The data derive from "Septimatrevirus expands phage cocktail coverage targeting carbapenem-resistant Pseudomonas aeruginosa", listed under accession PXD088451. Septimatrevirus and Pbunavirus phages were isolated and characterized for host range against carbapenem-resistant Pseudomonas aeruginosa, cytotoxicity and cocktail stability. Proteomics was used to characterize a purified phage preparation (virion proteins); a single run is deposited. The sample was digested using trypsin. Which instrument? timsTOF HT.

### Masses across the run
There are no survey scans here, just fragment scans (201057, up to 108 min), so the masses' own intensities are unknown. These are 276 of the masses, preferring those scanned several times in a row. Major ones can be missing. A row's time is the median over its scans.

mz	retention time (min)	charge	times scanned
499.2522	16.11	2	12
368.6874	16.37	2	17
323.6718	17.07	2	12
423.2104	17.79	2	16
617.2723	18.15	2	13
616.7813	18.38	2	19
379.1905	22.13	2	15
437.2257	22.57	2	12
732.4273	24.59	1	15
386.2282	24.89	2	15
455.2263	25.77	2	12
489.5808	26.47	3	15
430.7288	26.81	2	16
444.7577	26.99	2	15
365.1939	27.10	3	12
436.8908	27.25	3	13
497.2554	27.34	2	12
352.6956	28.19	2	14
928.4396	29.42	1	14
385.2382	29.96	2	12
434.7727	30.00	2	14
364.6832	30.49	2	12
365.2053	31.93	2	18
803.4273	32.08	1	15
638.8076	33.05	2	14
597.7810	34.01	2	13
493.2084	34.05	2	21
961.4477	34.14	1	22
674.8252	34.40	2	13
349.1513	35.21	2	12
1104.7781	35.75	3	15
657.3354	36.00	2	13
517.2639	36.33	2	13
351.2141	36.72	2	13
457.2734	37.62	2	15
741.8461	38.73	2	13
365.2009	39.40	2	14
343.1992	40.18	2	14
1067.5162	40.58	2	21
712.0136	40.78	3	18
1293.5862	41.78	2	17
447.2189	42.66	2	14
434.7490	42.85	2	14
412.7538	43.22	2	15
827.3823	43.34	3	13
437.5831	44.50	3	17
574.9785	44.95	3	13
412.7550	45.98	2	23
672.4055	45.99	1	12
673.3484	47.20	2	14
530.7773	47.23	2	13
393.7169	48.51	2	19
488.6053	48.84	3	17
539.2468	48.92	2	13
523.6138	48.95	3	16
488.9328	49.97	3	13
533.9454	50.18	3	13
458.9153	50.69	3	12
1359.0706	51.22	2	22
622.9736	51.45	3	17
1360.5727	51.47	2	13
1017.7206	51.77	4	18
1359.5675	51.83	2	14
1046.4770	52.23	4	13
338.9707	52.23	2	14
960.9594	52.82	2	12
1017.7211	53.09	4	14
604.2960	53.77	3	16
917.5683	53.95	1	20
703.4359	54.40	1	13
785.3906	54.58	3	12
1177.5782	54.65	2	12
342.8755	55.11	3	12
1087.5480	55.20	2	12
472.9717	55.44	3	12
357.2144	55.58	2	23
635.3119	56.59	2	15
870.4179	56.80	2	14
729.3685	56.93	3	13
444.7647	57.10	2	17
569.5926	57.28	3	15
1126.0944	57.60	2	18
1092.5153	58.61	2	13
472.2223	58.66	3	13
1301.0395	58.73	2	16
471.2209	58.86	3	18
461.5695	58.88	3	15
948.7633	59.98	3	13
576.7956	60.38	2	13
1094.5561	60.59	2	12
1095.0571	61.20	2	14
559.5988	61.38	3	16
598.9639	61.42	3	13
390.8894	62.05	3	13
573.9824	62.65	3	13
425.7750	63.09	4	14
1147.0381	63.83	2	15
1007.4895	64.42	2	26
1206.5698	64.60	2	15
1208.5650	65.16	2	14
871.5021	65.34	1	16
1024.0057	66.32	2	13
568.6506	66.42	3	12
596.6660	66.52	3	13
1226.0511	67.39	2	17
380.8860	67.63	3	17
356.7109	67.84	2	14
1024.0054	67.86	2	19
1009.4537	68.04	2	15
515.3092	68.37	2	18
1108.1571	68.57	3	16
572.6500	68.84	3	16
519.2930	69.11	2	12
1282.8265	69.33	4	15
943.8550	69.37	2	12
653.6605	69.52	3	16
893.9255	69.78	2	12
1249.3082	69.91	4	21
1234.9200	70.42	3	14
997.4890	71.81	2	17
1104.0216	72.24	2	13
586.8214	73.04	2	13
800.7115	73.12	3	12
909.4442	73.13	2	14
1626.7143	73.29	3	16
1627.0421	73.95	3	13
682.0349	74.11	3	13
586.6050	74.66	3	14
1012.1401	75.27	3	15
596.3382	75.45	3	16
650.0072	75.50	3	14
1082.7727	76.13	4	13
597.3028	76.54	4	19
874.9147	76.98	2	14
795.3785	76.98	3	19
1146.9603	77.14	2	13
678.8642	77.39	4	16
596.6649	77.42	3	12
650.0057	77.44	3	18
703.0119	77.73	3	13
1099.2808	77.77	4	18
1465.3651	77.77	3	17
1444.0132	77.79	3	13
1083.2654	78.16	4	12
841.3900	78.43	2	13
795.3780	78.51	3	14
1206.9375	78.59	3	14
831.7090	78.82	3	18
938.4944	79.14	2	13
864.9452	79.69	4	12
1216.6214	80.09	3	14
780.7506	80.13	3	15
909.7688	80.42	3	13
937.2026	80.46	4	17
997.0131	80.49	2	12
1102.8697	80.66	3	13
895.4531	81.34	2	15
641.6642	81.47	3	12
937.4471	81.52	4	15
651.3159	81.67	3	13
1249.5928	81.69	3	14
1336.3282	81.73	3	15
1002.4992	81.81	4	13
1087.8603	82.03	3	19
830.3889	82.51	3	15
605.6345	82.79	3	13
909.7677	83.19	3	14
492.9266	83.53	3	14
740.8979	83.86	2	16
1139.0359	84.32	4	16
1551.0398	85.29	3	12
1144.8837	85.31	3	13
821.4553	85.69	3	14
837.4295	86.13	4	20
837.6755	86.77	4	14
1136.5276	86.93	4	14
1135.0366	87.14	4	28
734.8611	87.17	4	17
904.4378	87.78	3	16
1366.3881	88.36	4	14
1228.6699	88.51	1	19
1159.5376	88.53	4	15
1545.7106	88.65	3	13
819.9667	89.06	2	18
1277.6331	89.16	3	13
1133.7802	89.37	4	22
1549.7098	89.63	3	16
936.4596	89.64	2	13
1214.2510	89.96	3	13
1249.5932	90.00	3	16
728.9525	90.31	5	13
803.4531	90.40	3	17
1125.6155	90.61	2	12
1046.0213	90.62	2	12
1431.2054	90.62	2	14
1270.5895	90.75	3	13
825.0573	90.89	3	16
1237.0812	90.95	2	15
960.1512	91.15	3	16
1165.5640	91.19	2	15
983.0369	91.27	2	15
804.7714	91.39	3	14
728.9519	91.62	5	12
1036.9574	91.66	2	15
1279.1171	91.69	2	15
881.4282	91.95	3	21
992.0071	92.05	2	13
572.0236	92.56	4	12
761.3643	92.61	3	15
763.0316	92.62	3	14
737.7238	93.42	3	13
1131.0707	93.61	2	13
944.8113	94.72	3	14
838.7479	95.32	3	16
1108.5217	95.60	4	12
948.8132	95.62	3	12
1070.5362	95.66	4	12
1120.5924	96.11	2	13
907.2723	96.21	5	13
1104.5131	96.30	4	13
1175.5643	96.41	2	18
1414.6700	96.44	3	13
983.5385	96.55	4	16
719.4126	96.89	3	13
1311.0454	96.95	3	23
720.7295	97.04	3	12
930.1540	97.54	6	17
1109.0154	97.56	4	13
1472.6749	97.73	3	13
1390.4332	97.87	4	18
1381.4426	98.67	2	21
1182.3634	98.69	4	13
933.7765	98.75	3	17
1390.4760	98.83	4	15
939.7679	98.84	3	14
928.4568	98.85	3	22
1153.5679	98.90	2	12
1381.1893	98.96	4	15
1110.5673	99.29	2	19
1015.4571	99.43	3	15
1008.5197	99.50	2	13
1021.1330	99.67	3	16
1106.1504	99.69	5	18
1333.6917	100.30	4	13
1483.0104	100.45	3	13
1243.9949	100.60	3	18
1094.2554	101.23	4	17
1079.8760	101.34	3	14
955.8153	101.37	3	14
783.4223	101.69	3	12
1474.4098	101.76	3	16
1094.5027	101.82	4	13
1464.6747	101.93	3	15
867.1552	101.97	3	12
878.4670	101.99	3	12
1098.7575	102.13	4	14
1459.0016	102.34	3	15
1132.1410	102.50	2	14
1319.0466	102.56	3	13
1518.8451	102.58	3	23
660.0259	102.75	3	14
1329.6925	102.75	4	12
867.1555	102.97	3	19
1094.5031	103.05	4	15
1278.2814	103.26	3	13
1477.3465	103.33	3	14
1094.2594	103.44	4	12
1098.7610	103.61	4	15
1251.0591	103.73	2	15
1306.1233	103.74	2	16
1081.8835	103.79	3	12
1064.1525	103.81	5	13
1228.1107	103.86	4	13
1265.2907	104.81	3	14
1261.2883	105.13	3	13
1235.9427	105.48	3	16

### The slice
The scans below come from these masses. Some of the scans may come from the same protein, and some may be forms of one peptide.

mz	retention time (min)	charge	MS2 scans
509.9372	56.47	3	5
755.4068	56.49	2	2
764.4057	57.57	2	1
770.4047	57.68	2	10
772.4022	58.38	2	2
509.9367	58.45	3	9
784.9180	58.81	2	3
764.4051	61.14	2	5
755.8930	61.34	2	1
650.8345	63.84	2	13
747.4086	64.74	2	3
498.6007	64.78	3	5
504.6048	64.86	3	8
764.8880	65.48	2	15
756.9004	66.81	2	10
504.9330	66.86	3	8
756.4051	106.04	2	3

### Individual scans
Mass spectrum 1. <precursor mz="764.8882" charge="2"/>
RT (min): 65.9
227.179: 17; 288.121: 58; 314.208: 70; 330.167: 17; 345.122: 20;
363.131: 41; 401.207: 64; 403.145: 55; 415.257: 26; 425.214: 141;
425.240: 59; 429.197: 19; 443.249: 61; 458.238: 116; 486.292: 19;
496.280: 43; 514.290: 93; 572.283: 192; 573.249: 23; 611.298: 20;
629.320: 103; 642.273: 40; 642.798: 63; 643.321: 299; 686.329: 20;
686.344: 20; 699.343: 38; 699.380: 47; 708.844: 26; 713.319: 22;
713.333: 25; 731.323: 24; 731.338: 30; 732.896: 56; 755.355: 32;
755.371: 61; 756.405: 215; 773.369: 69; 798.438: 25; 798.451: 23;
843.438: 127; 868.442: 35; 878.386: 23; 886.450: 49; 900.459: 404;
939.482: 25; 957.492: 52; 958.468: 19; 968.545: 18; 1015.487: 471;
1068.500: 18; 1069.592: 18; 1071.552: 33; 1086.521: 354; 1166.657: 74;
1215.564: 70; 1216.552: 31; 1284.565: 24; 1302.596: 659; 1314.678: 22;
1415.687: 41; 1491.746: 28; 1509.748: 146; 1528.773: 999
Plausible peptides:
- AGSM[+15.9949]PTGLVQIPN[+0.9840]AR (0.40)
- AGSM[+15.9949]PTGLVQIPNAR[+0.9840] (0.10)
These differ only in where the modification sits.
From: Virion protein (A0A6M4B7P5, Pseudomonas phage Epa15), if the peptide is right
Matched peaks (best match):
b4-18: 345.122
b4: 363.131
y4: 458.238
y6: 699.380
b8-18: 713.333
b8: 731.338
parent-64^2: 732.896
y7: 798.451
b10: 958.468
y9: 968.545
y10: 1069.592
b11: 1071.552
y11: 1166.657
parent: 1528.773

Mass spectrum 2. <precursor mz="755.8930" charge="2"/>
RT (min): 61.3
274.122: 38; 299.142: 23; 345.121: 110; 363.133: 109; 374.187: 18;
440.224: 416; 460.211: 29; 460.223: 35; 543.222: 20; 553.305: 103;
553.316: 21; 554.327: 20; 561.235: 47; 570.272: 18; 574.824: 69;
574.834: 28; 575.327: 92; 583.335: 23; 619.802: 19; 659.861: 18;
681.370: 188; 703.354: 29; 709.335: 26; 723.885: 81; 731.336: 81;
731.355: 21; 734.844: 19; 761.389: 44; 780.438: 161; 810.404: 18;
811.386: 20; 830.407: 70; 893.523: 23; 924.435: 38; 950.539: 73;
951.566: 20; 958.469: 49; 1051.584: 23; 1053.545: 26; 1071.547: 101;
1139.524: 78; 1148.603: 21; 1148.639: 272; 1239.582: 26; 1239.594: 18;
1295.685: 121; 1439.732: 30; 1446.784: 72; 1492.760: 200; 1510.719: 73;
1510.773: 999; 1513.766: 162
Plausible peptides:
- AGSM[+15.9949]PTGLVQIPN[-17.0265]AR (0.70)
From: Virion protein (A0A6M4B7P5, Pseudomonas phage Epa15), if the peptide is right
Matched peaks:
b4-18: 345.121
b4: 363.133
y4: 440.224
b6-18: 543.222
y5: 553.305
b6: 561.235
y11^2: 574.824
y11^2 isotope: 575.327
y6: 681.370
parent-64^2: 723.885
b8: 731.336
y7: 780.438
b9: 830.407
y8: 893.523
y9: 950.539
b10: 958.469
y10: 1051.584
b11-18: 1053.545
b11: 1071.547
y11: 1148.639
y12: 1295.685
y14: 1439.732
parent: 1510.773

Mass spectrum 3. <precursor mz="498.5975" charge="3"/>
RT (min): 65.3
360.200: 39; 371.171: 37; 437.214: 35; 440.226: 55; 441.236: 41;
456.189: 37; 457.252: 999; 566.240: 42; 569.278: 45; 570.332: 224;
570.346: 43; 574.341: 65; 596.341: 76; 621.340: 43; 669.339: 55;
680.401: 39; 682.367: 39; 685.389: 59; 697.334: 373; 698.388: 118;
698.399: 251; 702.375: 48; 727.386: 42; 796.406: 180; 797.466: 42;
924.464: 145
Plausible peptides:
- AGSMPT[-18.0106]GLVQIPNAR (0.35)
From: Virion protein (A0A6M4B7P5, Pseudomonas phage Epa15), if the peptide is right
Matched peaks:
y3: 360.200
y4-17: 440.226
y4: 457.252
b7-18: 566.240
y5: 570.332
y11^2: 574.341
a8: 669.339
b8: 697.334
y6: 698.399
b9: 796.406
y7: 797.466
b10: 924.464

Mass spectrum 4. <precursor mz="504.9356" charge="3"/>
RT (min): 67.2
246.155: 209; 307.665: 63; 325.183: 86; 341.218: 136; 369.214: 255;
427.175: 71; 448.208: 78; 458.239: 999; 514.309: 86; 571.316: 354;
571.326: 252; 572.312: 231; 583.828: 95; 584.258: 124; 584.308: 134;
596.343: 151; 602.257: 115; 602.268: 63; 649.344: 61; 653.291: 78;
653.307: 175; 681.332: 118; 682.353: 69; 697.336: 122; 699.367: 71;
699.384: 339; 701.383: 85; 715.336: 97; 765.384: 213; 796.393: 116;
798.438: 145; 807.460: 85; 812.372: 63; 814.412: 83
Plausible peptides:
- AGSMPTGLVQIPN[+0.9840]AR (0.98)
From: Virion protein (A0A6M4B7P5, Pseudomonas phage Epa15)
Matched peaks:
y2: 246.155
internal-LVQ: 341.218
internal-PTGL: 369.214
y4: 458.239
y5: 571.316
y11^2: 583.828
b7-18: 584.258
b7: 602.257
y12^2: 649.344
y6-17: 682.353
b8-18: 697.336
y6: 699.384
b8: 715.336
b9-18: 796.393
y7: 798.438
b9: 814.412

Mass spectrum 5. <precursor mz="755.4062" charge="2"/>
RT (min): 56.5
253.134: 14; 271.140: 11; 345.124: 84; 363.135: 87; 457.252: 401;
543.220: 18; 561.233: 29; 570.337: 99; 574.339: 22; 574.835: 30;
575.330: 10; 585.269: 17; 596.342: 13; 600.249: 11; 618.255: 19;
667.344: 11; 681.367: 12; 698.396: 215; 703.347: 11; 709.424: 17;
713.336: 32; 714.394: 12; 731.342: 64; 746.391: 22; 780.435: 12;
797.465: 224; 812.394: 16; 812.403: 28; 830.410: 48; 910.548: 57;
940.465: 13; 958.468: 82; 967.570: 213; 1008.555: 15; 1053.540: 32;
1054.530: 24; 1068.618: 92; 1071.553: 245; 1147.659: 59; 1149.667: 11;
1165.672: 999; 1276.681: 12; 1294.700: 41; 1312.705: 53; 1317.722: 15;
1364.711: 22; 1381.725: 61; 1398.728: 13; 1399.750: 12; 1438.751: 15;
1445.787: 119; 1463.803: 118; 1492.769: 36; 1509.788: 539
Plausible peptides:
- AGS[-18.0106]M[+15.9949]PTGLVQIPNAR (0.85)
From: Virion protein (A0A6M4B7P5, Pseudomonas phage Epa15)
Matched peaks:
b4: 345.124
y4: 457.252
b6: 543.220
y5: 570.337
y11-18^2: 574.339
internal-PTGLVQ: 596.342
b7: 600.249
y6-17: 681.367
y6: 698.396
b8: 713.336
parent-18^2: 746.391
y7-17: 780.435
y7: 797.465
b9: 812.394
y8: 910.548
b10: 940.465
y9: 967.570
b11: 1053.540
y10: 1068.618
y11-18: 1147.659
y11: 1165.672
y12-18: 1294.700
y12: 1312.705
y13-64: 1317.722
y13-17: 1364.711
y13: 1381.725
y14: 1438.751
parent: 1509.788

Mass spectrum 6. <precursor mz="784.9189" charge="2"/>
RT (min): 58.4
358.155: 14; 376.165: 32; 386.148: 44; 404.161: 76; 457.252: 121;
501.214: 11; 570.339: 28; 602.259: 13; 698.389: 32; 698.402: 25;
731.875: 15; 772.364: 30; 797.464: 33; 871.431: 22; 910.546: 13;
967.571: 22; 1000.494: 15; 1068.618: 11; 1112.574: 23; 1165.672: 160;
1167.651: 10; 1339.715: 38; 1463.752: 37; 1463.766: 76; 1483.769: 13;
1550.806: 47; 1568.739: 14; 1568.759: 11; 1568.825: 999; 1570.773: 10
Plausible peptides:
- [+57.0215]-AGSMPTGLVQIPNAR (0.40)
- AGSM[+57.0215]PTGLVQIPNAR (0.30)
These differ only in where the modification sits.
From: Virion protein (A0A6M4B7P5, Pseudomonas phage Epa15), if the peptide is right
Matched peaks (best match):
a4: 376.165
b4-18: 386.148
b4: 404.161
y4: 457.252
b5: 501.214
y5: 570.339
b6: 602.259
y6: 698.389
b8: 772.364
y7: 797.464
b9: 871.431
y8: 910.546
y9: 967.571
y10: 1068.618
b11: 1112.574
y11: 1165.672
parent: 1568.825

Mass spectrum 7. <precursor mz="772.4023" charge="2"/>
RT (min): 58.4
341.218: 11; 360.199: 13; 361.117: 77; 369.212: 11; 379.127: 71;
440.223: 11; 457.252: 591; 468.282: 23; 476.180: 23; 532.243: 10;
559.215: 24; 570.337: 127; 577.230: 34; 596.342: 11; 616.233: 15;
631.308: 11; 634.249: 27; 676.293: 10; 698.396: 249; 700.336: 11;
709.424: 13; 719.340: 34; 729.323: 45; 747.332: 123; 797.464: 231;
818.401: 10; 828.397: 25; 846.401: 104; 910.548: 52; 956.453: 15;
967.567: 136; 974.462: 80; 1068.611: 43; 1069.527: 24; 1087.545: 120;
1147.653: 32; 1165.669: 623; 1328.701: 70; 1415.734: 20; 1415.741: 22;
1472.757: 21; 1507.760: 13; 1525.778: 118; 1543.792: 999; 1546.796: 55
Relative to scan 5, this peptide measures about 33.99 Da heavier. The peaks in common include that scan's y4, y5, y6, y7, y8, y9, y10 and y11. Shifted by that mass: that scan's b7 to 634.249, b8 to 747.332, b9 to 846.401, b10 to 974.462, b11 to 1087.545.
Plausible peptides:
- AGSM[+31.9898]PTGLVQIPNAR (0.90)
From: Virion protein (A0A6M4B7P5, Pseudomonas phage Epa15)
Matched peaks:
internal-LVQ: 341.218
y3: 360.199
b4-18: 361.117
internal-PTGL: 369.212
b4: 379.127
y4-17: 440.223
y4: 457.252
internal-PTGLV: 468.282
b5: 476.180
b6-18: 559.215
y5: 570.337
b6: 577.230
internal-PTGLVQ: 596.342
b7-18: 616.233
b7: 634.249
y6: 698.396
a8: 719.340
b8-18: 729.323
b8: 747.332
y7: 797.464
b9-18: 828.397
b9: 846.401
y8: 910.548
b10-18: 956.453
y9: 967.567
b10: 974.462
y10: 1068.611
b11-18: 1069.527
b11: 1087.545
y11-18: 1147.653
y11: 1165.669
y12: 1328.701
y13: 1415.734
y14: 1472.757
parent: 1543.792

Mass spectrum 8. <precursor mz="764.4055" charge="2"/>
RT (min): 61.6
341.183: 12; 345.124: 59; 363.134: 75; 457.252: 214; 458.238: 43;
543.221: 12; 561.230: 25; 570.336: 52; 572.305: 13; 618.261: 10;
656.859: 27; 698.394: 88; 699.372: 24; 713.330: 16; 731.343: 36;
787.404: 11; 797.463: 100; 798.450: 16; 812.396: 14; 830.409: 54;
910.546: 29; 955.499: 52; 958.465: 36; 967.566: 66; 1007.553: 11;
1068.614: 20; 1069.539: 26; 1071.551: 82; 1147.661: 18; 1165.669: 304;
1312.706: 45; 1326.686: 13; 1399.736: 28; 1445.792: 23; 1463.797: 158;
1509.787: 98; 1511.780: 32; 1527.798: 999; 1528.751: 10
Relative to scan 5, the neutral mass is about 18.00 Da heavier. The peaks in common include that scan's y5, y6, y7, y8, y9, y10, y11 and y12. Moved by the same mass: scan 5's b6 to 561.230, b7 to 618.261, b8 to 731.343, b9 to 830.409, b10 to 958.465.
Plausible peptides:
- AGSM[+15.9949]PTGLVQIPNAR (0.99)
From: Virion protein (A0A6M4B7P5, Pseudomonas phage Epa15)
Matched peaks:
b4-18: 345.124
b4: 363.134
y4: 457.252
b6-18: 543.221
b6: 561.230
y5: 570.336
b7: 618.261
y12^2: 656.859
y6: 698.394
b8-18: 713.330
b8: 731.343
y7: 797.463
b9-18: 812.396
b9: 830.409
y8: 910.546
b10: 958.465
y9: 967.566
b11-64: 1007.553
y10: 1068.614
b11: 1071.551
y11-18: 1147.661
y11: 1165.669
y12: 1312.706
y13: 1399.736
parent: 1527.798

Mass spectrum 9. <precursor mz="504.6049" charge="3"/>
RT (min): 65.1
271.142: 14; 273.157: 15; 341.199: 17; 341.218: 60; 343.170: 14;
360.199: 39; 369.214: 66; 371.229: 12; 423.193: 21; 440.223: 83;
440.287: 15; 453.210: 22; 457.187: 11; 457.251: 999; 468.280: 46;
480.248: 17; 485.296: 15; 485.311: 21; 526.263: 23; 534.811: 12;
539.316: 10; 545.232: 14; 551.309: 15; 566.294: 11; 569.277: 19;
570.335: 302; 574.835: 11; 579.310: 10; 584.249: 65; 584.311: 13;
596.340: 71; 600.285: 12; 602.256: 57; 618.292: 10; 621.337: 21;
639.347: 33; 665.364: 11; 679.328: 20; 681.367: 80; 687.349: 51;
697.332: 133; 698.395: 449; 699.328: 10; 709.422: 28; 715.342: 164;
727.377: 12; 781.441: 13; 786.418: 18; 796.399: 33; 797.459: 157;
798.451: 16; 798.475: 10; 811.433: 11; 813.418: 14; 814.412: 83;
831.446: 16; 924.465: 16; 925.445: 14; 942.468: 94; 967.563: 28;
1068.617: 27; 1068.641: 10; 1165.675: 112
Against scan 4, the neutral mass is about 0.99 Da lighter. Shared peaks include scan 4's b7, b8 and b9. Moved by the same mass: that scan's y4 to 457.251, y5 to 570.335, y6 to 698.395, y7 to 797.459.
Plausible peptides:
- AGSMPTGLVQIPNAR (0.99)
From: Virion protein (A0A6M4B7P5, Pseudomonas phage Epa15)
Matched peaks:
internal-LVQ: 341.218
y3-17: 343.170
y3: 360.199
internal-PTGL: 369.214
internal-TGLV: 371.229
y4-17: 440.223
y4: 457.251
internal-PTGLV: 468.280
y10^2: 534.811
b6: 545.232
y5: 570.335
b7-18: 584.249
internal-PTGLVQ: 596.340
b7: 602.256
y6-17: 681.367
a8: 687.349
b8-18: 697.332
y6: 698.395
b8: 715.342
a9: 786.418
b9-18: 796.399
y7: 797.459
b9: 814.412
b10-18: 924.465
b10-17: 925.445
b10: 942.468
y9: 967.563
y10: 1068.617
y11: 1165.675

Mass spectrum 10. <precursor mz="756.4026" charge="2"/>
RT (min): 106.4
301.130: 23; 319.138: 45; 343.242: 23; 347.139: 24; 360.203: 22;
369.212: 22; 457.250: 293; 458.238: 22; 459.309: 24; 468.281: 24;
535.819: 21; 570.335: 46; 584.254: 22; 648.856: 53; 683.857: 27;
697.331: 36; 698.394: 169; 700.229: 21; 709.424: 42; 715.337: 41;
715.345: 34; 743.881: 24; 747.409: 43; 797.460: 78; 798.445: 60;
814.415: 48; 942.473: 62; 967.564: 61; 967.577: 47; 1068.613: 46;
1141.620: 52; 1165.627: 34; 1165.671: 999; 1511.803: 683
The same neutral mass as scan 9, in a different charge state, but 41 min later. Recurring here: that scan's y3, y4, y5, y6, y7, y9, y10 and y11.
Plausible peptides:
- AGSMPTGLVQIPNAR (0.99)
From: Virion protein (A0A6M4B7P5, Pseudomonas phage Epa15)
Matched peaks:
b4: 347.139
y3: 360.203
internal-PTGL: 369.212
y4: 457.250
internal-PTGLV: 468.281
y5: 570.335
b7-18: 584.254
y12^2: 648.856
y13-17^2: 683.857
b8-18: 697.331
y6: 698.394
b8: 715.345
parent-18^2: 747.409
y7: 797.460
b9: 814.415
b10: 942.473
y9: 967.564
y10: 1068.613
y11: 1165.671
parent: 1511.803

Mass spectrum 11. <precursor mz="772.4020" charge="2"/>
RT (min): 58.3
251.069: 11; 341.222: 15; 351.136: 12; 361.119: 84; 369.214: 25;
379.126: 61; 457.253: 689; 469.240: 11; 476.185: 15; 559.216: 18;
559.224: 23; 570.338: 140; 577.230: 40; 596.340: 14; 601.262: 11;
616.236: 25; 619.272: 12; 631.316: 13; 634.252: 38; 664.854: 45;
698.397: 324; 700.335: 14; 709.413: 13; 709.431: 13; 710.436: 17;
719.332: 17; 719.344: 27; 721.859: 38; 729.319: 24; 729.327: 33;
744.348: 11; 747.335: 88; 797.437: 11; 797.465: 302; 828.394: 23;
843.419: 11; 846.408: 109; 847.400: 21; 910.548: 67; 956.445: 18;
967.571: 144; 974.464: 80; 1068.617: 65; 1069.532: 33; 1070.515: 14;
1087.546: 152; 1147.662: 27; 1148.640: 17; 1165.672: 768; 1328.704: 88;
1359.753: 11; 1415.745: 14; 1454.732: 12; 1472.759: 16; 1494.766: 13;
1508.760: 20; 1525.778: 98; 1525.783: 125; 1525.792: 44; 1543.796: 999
The same precursor as scan 7 and at about the same time. Recurring here: scan 7's y7, y8, y9, y10, y11, y12, y13 and y14.
Plausible peptides:
- AGSM[+31.9898]PTGLVQIPNAR (0.90)
From: Virion protein (A0A6M4B7P5, Pseudomonas phage Epa15)
Matched peaks:
internal-SM[+31.9898]: 251.069
a4: 351.136
b4-18: 361.119
internal-PTGL: 369.214
b4: 379.126
y4: 457.253
b5: 476.185
b6-18: 559.216
y5: 570.338
b6: 577.230
internal-PTGLVQ: 596.340
b7-18: 616.236
b7: 634.252
y12^2: 664.854
y6: 698.397
a8: 719.344
b8-18: 729.327
b8: 747.335
y7: 797.465
b9-18: 828.394
b9: 846.408
y8: 910.548
b10-18: 956.445
y9: 967.571
b10: 974.464
y10: 1068.617
b11-18: 1069.532
b11-17: 1070.515
b11: 1087.546
y11-18: 1147.662
y11-17: 1148.640
y11: 1165.672
y12: 1328.704
y13: 1415.745
y14: 1472.759
parent: 1543.796

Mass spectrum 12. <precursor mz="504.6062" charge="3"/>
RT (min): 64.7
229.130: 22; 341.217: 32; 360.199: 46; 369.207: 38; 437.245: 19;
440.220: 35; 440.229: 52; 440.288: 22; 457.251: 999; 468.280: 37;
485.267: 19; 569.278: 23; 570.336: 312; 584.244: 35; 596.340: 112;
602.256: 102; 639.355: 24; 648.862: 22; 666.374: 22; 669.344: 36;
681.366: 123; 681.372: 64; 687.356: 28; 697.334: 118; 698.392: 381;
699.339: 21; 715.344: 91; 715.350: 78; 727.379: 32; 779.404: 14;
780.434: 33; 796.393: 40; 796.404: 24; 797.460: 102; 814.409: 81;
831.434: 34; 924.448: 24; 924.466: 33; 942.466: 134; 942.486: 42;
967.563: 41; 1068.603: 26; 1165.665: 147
Same precursor as scan 9 and at about the same time. Recurring here: scan 9's y3, y4, y5, y6, y7, y9, y10 and y11.
Plausible peptides:
- AGSMPTGLVQIPNAR (0.99)
From: Virion protein (A0A6M4B7P5, Pseudomonas phage Epa15)
Matched peaks:
y4^2: 229.130
internal-LVQ: 341.217
y3: 360.199
y4-17: 440.229
y4: 457.251
internal-PTGLV: 468.280
y5: 570.336
b7-18: 584.244
internal-PTGLVQ: 596.340
b7: 602.256
y12^2: 648.862
y6-17: 681.366
b8-18: 697.334
y6: 698.392
b8: 715.344
y7-17: 780.434
b9-18: 796.404
y7: 797.460
b9: 814.409
b10-18: 924.466
b10: 942.466
y9: 967.563
y10: 1068.603
y11: 1165.665

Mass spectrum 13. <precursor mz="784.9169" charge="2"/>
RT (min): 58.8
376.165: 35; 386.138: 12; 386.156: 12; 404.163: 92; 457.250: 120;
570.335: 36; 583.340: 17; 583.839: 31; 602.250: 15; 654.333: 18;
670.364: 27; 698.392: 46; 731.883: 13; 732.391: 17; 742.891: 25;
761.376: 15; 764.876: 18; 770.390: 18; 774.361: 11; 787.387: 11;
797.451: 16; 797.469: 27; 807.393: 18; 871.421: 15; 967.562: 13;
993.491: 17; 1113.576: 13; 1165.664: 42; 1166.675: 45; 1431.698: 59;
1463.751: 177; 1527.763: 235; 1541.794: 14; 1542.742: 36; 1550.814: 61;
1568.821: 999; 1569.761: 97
Plausible peptides:
- [+57.0215]-AGSMPTGLVQIPNAR (0.20)
- AGSM[+57.0215]PTGLVQIPNAR (0.20)
These differ only in where the modification sits.
From: Virion protein (A0A6M4B7P5, Pseudomonas phage Epa15), if the peptide is right
Matched peaks (best match):
a4: 376.165
b4-18: 386.156
b4: 404.163
y4: 457.250
y5: 570.335
y11^2: 583.340
b6: 602.250
y6: 698.392
y7: 797.469
b9: 871.421
y9: 967.562
y11: 1165.664
y11 isotope: 1166.675
parent: 1568.821

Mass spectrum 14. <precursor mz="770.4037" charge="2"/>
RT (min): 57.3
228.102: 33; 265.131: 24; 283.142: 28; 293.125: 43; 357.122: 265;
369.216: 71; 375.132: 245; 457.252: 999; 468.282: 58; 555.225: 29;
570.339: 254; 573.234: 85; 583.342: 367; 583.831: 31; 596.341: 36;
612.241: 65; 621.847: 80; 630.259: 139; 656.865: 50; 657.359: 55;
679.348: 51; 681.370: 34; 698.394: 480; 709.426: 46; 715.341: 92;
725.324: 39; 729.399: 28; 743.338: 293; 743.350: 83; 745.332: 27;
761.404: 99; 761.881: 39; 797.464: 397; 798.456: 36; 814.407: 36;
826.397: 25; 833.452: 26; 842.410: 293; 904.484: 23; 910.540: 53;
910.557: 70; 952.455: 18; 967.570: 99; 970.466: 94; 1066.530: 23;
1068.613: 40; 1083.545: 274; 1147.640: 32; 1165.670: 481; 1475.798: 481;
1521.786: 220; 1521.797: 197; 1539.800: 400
Relative to scan 12, the neutral mass is about 28.00 Da heavier. Recurring here: that scan's y4, y5, y6, y7, y9, y10 and y11. Shifted by that mass: that scan's b7 to 630.259, b8 to 743.338, b9 to 842.410, b10 to 970.466.
Plausible peptides:
- [+27.9949]-AGSMPTGLVQIPNAR (0.60)
- AGS[+27.9949]MPTGLVQIPNAR (0.20)
These differ only in where the modification sits.
From: Virion protein (A0A6M4B7P5, Pseudomonas phage Epa15), if the peptide is right
Matched peaks (best match):
internal-PNA: 283.142
b4-18: 357.122
internal-PTGL: 369.216
b4: 375.132
y4: 457.252
internal-PTGLV: 468.282
b6-18: 555.225
y5: 570.339
b6: 573.234
y11^2: 583.342
internal-PTGLVQ: 596.341
b7-18: 612.241
b7: 630.259
y6-17: 681.370
y6: 698.394
a8: 715.341
b8-18: 725.324
b8: 743.338
parent-18^2: 761.404
parent-17^2: 761.881
y7: 797.464
a9: 814.407
b9: 842.410
y8: 910.540
b10-18: 952.455
y9: 967.570
b10: 970.466
b11-17: 1066.530
y10: 1068.613
b11: 1083.545
y11: 1165.670
parent: 1539.800

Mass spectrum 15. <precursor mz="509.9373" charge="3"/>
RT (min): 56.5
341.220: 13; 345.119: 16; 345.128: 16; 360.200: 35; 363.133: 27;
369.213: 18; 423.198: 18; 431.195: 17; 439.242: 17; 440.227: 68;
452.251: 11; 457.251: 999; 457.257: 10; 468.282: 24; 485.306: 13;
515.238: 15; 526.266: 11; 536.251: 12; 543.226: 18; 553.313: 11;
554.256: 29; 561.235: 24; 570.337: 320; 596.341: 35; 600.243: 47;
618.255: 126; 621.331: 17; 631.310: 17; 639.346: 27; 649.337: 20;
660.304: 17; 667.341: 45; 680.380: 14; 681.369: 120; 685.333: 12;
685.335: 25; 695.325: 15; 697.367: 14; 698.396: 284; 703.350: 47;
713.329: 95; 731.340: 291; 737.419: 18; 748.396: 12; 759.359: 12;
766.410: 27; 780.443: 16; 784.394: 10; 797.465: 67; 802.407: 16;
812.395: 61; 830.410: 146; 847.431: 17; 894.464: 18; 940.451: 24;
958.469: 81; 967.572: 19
The same neutral mass as scan 8, at another charge, but 5 min earlier. The peaks in common include that scan's b8, b9, b10, y4, y5, y6, y7 and y9.
Plausible peptides:
- AGSM[+15.9949]PTGLVQIPNAR (0.99)
From: Virion protein (A0A6M4B7P5, Pseudomonas phage Epa15)
Matched peaks:
internal-LVQ: 341.220
y3: 360.200
b4: 363.133
internal-PTGL: 369.213
y4-18: 439.242
y4-17: 440.227
y4: 457.251
internal-PTGLV: 468.282
b6-18: 543.226
y5-17: 553.313
b7-64: 554.256
b6: 561.235
y5: 570.337
internal-PTGLVQ: 596.341
b7-18: 600.243
b7: 618.255
b8-64: 667.341
y6-17: 681.369
y6: 698.396
a8: 703.350
b8-18: 713.329
b8: 731.340
b9-64: 766.410
y7-17: 780.443
y7: 797.465
b9-18: 812.395
b9: 830.410
b10-64: 894.464
b10-18: 940.451
b10: 958.469
y9: 967.572

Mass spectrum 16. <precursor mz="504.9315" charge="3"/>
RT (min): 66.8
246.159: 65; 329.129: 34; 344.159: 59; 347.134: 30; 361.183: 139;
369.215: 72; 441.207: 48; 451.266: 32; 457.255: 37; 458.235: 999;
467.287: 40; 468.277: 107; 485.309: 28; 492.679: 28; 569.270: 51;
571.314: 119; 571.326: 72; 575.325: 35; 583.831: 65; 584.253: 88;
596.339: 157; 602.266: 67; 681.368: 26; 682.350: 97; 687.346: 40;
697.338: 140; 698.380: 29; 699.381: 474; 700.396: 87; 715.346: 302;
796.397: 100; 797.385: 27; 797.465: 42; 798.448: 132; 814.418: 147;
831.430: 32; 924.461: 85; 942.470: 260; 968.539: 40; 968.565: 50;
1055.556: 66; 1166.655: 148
The same precursor as scan 4 and at about the same time. Shared peaks include scan 4's b8, b9, y2, y4, y5, y6, y7 and y11^2.
Plausible peptides:
- AGSMPTGLVQIPN[+0.9840]AR (0.98)
From: Virion protein (A0A6M4B7P5, Pseudomonas phage Epa15)
Matched peaks:
y2: 246.159
b4-18: 329.129
y3-17: 344.159
b4: 347.134
y3: 361.183
internal-PTGL: 369.215
y4-17: 441.207
y4: 458.235
y5: 571.326
y11-17^2: 575.325
y11^2: 583.831
b7-18: 584.253
internal-PTGLVQ: 596.339
b7: 602.266
y6-17: 682.350
a8: 687.346
b8-18: 697.338
y6: 699.381
b8: 715.346
b9-18: 796.397
y7: 798.448
b9: 814.418
b10-18: 924.461
b10: 942.470
y9: 968.565
b11: 1055.556
y11: 1166.655

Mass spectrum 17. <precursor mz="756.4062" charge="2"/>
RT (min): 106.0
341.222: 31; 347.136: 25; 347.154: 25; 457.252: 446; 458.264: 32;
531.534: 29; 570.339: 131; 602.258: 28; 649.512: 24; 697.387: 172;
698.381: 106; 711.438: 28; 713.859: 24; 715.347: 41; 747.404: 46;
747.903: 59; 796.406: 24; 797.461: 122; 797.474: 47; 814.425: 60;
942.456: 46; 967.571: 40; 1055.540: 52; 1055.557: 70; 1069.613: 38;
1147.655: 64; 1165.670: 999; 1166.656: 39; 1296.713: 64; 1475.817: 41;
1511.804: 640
Same neutral mass as scan 12, at another charge, but 41 min later. Recurring here: that scan's b9, b10, y4, y5, y6, y7, y9 and y11.
Plausible peptides:
- AGSMPTGLVQIPNAR (0.99)
From: Virion protein (A0A6M4B7P5, Pseudomonas phage Epa15)
Matched peaks:
b4: 347.136
y4: 457.252
y5: 570.339
b7: 602.258
y6: 698.381
b8: 715.347
parent-18^2: 747.404
parent-17^2: 747.903
b9-18: 796.406
y7: 797.461
b9: 814.425
b10: 942.456
y9: 967.571
b11: 1055.557
y11-18: 1147.655
y11: 1165.670
y12: 1296.713
parent: 1511.804

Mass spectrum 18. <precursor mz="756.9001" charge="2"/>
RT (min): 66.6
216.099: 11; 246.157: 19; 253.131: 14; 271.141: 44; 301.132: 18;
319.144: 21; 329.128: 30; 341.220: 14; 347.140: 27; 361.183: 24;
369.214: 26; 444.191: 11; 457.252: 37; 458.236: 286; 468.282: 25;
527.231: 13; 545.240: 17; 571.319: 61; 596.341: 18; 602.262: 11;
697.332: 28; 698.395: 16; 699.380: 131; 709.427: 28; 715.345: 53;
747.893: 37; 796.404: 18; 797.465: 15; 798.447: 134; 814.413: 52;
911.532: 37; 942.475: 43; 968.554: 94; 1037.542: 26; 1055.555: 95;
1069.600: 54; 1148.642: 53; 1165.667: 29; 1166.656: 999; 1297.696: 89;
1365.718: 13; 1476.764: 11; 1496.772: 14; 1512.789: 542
The same neutral mass as scan 4, at another charge. Recurring here: scan 4's b7, b8, b9, y2, y4, y5, y6 and y7.
Plausible peptides:
- AGSMPTGLVQIPN[+0.9840]AR (0.99)
From: Virion protein (A0A6M4B7P5, Pseudomonas phage Epa15)
Matched peaks:
b3: 216.099
y2: 246.157
a4: 319.144
b4-18: 329.128
internal-LVQ: 341.220
b4: 347.140
y3: 361.183
internal-PTGL: 369.214
b5: 444.191
y4: 458.236
internal-PTGLV: 468.282
b6-18: 527.231
b6: 545.240
y5: 571.319
internal-PTGLVQ: 596.341
b7: 602.262
b8-18: 697.332
y6: 699.380
b8: 715.345
parent-18^2: 747.893
b9-18: 796.404
y7: 798.447
b9: 814.413
y8: 911.532
b10: 942.475
y9: 968.554
b11-18: 1037.542
b11: 1055.555
y10: 1069.600
y11-18: 1148.642
y11: 1166.656
y12: 1297.696
parent: 1512.789

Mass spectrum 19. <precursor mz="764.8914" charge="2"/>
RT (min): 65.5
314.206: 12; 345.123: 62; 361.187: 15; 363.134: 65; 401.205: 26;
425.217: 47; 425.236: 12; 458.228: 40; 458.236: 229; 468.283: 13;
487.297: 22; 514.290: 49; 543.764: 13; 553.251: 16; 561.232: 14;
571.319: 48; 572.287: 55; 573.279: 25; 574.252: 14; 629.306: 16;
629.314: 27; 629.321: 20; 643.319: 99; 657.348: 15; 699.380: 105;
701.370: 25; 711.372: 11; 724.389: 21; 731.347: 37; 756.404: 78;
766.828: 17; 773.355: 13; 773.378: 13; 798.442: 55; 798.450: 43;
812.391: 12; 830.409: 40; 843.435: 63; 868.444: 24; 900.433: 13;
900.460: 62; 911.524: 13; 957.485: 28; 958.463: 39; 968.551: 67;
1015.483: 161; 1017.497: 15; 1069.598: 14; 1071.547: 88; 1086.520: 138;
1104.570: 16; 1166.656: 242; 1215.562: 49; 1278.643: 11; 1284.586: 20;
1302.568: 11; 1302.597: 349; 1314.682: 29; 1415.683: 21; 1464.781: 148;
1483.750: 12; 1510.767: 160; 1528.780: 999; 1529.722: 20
Compared with scan 8, this peptide measures about 0.97 Da heavier. Recurring here: that scan's b4, b6, b8, b9, b10 and b11. Moved by the same mass: that scan's y5 to 571.319, y6 to 699.380, y7 to 798.450, y8 to 911.524, y9 to 968.551.
Plausible peptides:
- AGSM[+15.9949]PTGLVQIPN[+0.9840]AR (0.95)
From: Virion protein (A0A6M4B7P5, Pseudomonas phage Epa15)
Matched peaks:
b4-18: 345.123
y3: 361.187
b4: 363.134
y4: 458.236
internal-PTGLV: 468.283
b6: 561.232
y5: 571.319
y12^2: 657.348
y6: 699.380
b8: 731.347
y7: 798.450
b9-18: 812.391
b9: 830.409
y8: 911.524
b10: 958.463
y9: 968.551
y10: 1069.598
b11: 1071.547
y11: 1166.656
parent: 1528.780

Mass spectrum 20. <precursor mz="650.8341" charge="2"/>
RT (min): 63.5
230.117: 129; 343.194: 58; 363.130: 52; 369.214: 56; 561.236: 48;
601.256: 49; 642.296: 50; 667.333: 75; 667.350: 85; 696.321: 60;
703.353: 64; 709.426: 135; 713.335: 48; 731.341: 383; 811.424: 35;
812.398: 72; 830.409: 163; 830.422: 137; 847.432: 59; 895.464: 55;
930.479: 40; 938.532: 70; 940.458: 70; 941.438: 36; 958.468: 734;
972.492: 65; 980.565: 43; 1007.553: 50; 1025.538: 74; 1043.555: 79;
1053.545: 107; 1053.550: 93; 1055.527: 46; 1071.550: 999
Against scan 15, this peptide measures about 227.14 Da lighter. Recurring here: scan 15's b4, b6, b8, b9 and b10. Shifted by that mass: that scan's y4 to 230.117 (y2 here), y5 to 343.194 (y3 here).
Plausible peptides:
- AGSM[+15.9949]PTGLVQIPN (0.99)
From: Virion protein (A0A6M4B7P5, Pseudomonas phage Epa15)
Matched peaks:
y2: 230.117
y3: 343.194
b4: 363.130
internal-PTGL: 369.214
b6: 561.236
b8-18: 713.335
b8: 731.341
b9-18: 812.398
b9: 830.409
a10: 930.479
y9: 938.532
b10-18: 940.458
b10-17: 941.438
b10: 958.468
b11-64: 1007.553
a11: 1043.555
b11-18: 1053.545
b11: 1071.550

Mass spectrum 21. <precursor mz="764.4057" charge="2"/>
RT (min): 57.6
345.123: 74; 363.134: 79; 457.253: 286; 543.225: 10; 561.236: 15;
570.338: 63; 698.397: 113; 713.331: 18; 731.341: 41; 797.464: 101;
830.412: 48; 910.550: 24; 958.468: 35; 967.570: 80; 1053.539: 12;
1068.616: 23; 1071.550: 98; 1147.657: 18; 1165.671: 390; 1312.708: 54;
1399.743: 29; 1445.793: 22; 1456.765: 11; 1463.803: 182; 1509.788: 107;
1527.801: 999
The same precursor as scan 8, but 4 min earlier. Recurring here: scan 8's y6, y7, y8, y9, y10, y11, y12 and y13.
Plausible peptides:
- AGSM[+15.9949]PTGLVQIPNAR (0.99)
From: Virion protein (A0A6M4B7P5, Pseudomonas phage Epa15)
Matched peaks:
b4-18: 345.123
b4: 363.134
y4: 457.253
b6-18: 543.225
b6: 561.236
y5: 570.338
y6: 698.397
b8-18: 713.331
b8: 731.341
y7: 797.464
b9: 830.412
y8: 910.550
b10: 958.468
y9: 967.570
b11-18: 1053.539
y10: 1068.616
b11: 1071.550
y11-18: 1147.657
y11: 1165.671
y12: 1312.708
y13: 1399.743
y14: 1456.765
parent: 1527.801

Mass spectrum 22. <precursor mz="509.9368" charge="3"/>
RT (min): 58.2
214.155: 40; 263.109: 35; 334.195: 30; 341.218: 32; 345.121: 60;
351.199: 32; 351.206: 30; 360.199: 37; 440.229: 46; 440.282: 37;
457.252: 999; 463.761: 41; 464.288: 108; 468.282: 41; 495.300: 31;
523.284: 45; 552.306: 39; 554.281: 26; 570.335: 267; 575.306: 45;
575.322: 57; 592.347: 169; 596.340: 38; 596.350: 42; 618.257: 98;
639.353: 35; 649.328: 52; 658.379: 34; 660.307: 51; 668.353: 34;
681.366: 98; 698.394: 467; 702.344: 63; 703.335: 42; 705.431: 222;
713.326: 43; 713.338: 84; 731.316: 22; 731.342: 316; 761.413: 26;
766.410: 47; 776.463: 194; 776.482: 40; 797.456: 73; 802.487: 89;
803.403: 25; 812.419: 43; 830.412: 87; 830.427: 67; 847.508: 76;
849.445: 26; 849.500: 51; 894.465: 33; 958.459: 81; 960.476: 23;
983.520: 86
Same precursor as scan 15, but 2 min later. The peaks in common include that scan's b8, b9, b10, y3, y4, y5, y6 and y7.
Plausible peptides:
- AGSM[+15.9949]PTGLVQIPNAR (0.90)
From: Virion protein (A0A6M4B7P5, Pseudomonas phage Epa15)
Matched peaks:
internal-LVQ: 341.218
b4-18: 345.121
y3: 360.199
y4-17: 440.229
y4: 457.252
internal-PTGLV: 468.282
y5: 570.335
internal-PTGLVQ: 596.340
b7: 618.257
y6-17: 681.366
y6: 698.394
b8-18: 713.326
b8: 731.342
b9-64: 766.410
y7: 797.456
b9: 830.412
b10-64: 894.465
b10: 958.459

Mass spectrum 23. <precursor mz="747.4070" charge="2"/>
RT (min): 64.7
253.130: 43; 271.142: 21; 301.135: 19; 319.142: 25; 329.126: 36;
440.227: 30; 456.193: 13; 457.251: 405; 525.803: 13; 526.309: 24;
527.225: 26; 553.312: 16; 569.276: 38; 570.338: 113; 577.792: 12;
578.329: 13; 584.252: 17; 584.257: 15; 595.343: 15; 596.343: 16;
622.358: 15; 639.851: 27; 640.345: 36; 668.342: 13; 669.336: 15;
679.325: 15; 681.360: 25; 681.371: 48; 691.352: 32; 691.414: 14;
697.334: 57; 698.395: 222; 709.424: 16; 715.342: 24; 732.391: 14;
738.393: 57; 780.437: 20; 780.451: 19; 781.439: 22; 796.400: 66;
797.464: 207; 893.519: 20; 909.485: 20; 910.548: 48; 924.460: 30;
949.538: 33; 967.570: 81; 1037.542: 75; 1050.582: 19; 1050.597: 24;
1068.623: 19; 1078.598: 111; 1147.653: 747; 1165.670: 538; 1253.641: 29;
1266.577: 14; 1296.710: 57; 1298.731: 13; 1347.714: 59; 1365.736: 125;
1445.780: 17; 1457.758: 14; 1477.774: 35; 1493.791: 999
Compared with scan 5, this peptide measures about 16.00 Da lighter. Shared peaks include scan 5's y4, y5, y6, y7, y8, y9, y10 and y11. Shifted by that mass: scan 5's b4 to 329.126, b6 to 527.225, b7 to 584.252, b8 to 697.334, b9 to 796.400.
Plausible peptides:
- AGS[-18.0106]MPTGLVQIPNAR (0.80)
- AGSMPT[-18.0106]GLVQIPNAR (0.05)
These differ only in where the modification sits.
From: Virion protein (A0A6M4B7P5, Pseudomonas phage Epa15)
Matched peaks (best match):
a4: 301.135
b4: 329.126
y4-17: 440.227
y4: 457.251
y10-18^2: 525.803
b6: 527.225
y5-17: 553.312
y5: 570.338
b7: 584.252
internal-PTGLVQ: 596.343
y12-18^2: 639.851
y12-17^2: 640.345
a8: 669.336
b8-18: 679.325
y6-17: 681.371
b8: 697.334
y6: 698.395
parent-18^2: 738.393
y7-17: 780.437
b9: 796.400
y7: 797.464
y8-17: 893.519
y8: 910.548
b10: 924.460
y9: 967.570
b11: 1037.542
y10-18: 1050.597
y10: 1068.623
y11-18: 1147.653
y11: 1165.670
y12: 1296.710
y13-18: 1347.714
y13: 1365.736
parent: 1493.791

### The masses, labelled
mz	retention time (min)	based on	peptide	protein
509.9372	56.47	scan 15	AGSM[+15.9949]PTGLVQIPNAR	Virion protein (A0A6M4B7P5)
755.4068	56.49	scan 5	AGS[-18.0106]M[+15.9949]PTGLVQIPNAR	Virion protein (A0A6M4B7P5)
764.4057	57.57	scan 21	AGSM[+15.9949]PTGLVQIPNAR	Virion protein (A0A6M4B7P5)
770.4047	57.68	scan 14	[+27.9949]-AGSMPTGLVQIPNAR (uncertain)	Virion protein (A0A6M4B7P5), if the peptide is right
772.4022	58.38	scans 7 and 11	AGSM[+31.9898]PTGLVQIPNAR	Virion protein (A0A6M4B7P5)
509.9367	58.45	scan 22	AGSM[+15.9949]PTGLVQIPNAR	Virion protein (A0A6M4B7P5)
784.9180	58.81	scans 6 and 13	[+57.0215]-AGSMPTGLVQIPNAR (only a guess)	Virion protein (A0A6M4B7P5), if the peptide is right
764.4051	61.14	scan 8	AGSM[+15.9949]PTGLVQIPNAR	Virion protein (A0A6M4B7P5)
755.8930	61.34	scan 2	AGSM[+15.9949]PTGLVQIPN[-17.0265]AR (uncertain)	Virion protein (A0A6M4B7P5), if the peptide is right
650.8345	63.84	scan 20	AGSM[+15.9949]PTGLVQIPN	Virion protein (A0A6M4B7P5)
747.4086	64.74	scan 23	AGS[-18.0106]MPTGLVQIPNAR (site uncertain)	Virion protein (A0A6M4B7P5)
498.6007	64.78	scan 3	AGSMPT[-18.0106]GLVQIPNAR (only a guess)	Virion protein (A0A6M4B7P5), if the peptide is right
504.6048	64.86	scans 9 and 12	AGSMPTGLVQIPNAR	Virion protein (A0A6M4B7P5)
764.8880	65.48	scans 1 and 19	AGSM[+15.9949]PTGLVQIPN[+0.9840]AR	Virion protein (A0A6M4B7P5)
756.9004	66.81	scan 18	AGSMPTGLVQIPN[+0.9840]AR	Virion protein (A0A6M4B7P5)
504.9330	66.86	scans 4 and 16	AGSMPTGLVQIPN[+0.9840]AR	Virion protein (A0A6M4B7P5)
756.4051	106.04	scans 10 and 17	AGSMPTGLVQIPNAR	Virion protein (A0A6M4B7P5)

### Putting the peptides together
- Scans 4, 5, 7, 8, 9, 10, 11, 12, 15, 16, 17, 18, 19, 20, 21, 22 and 23: 2 peptides of Virion protein (A0A6M4B7P5, Pseudomonas phage Epa15). These scans cover residues 171-185 of its 211 residues. Scans 1, 2, 3, 6, 13 and 14 may belong here too.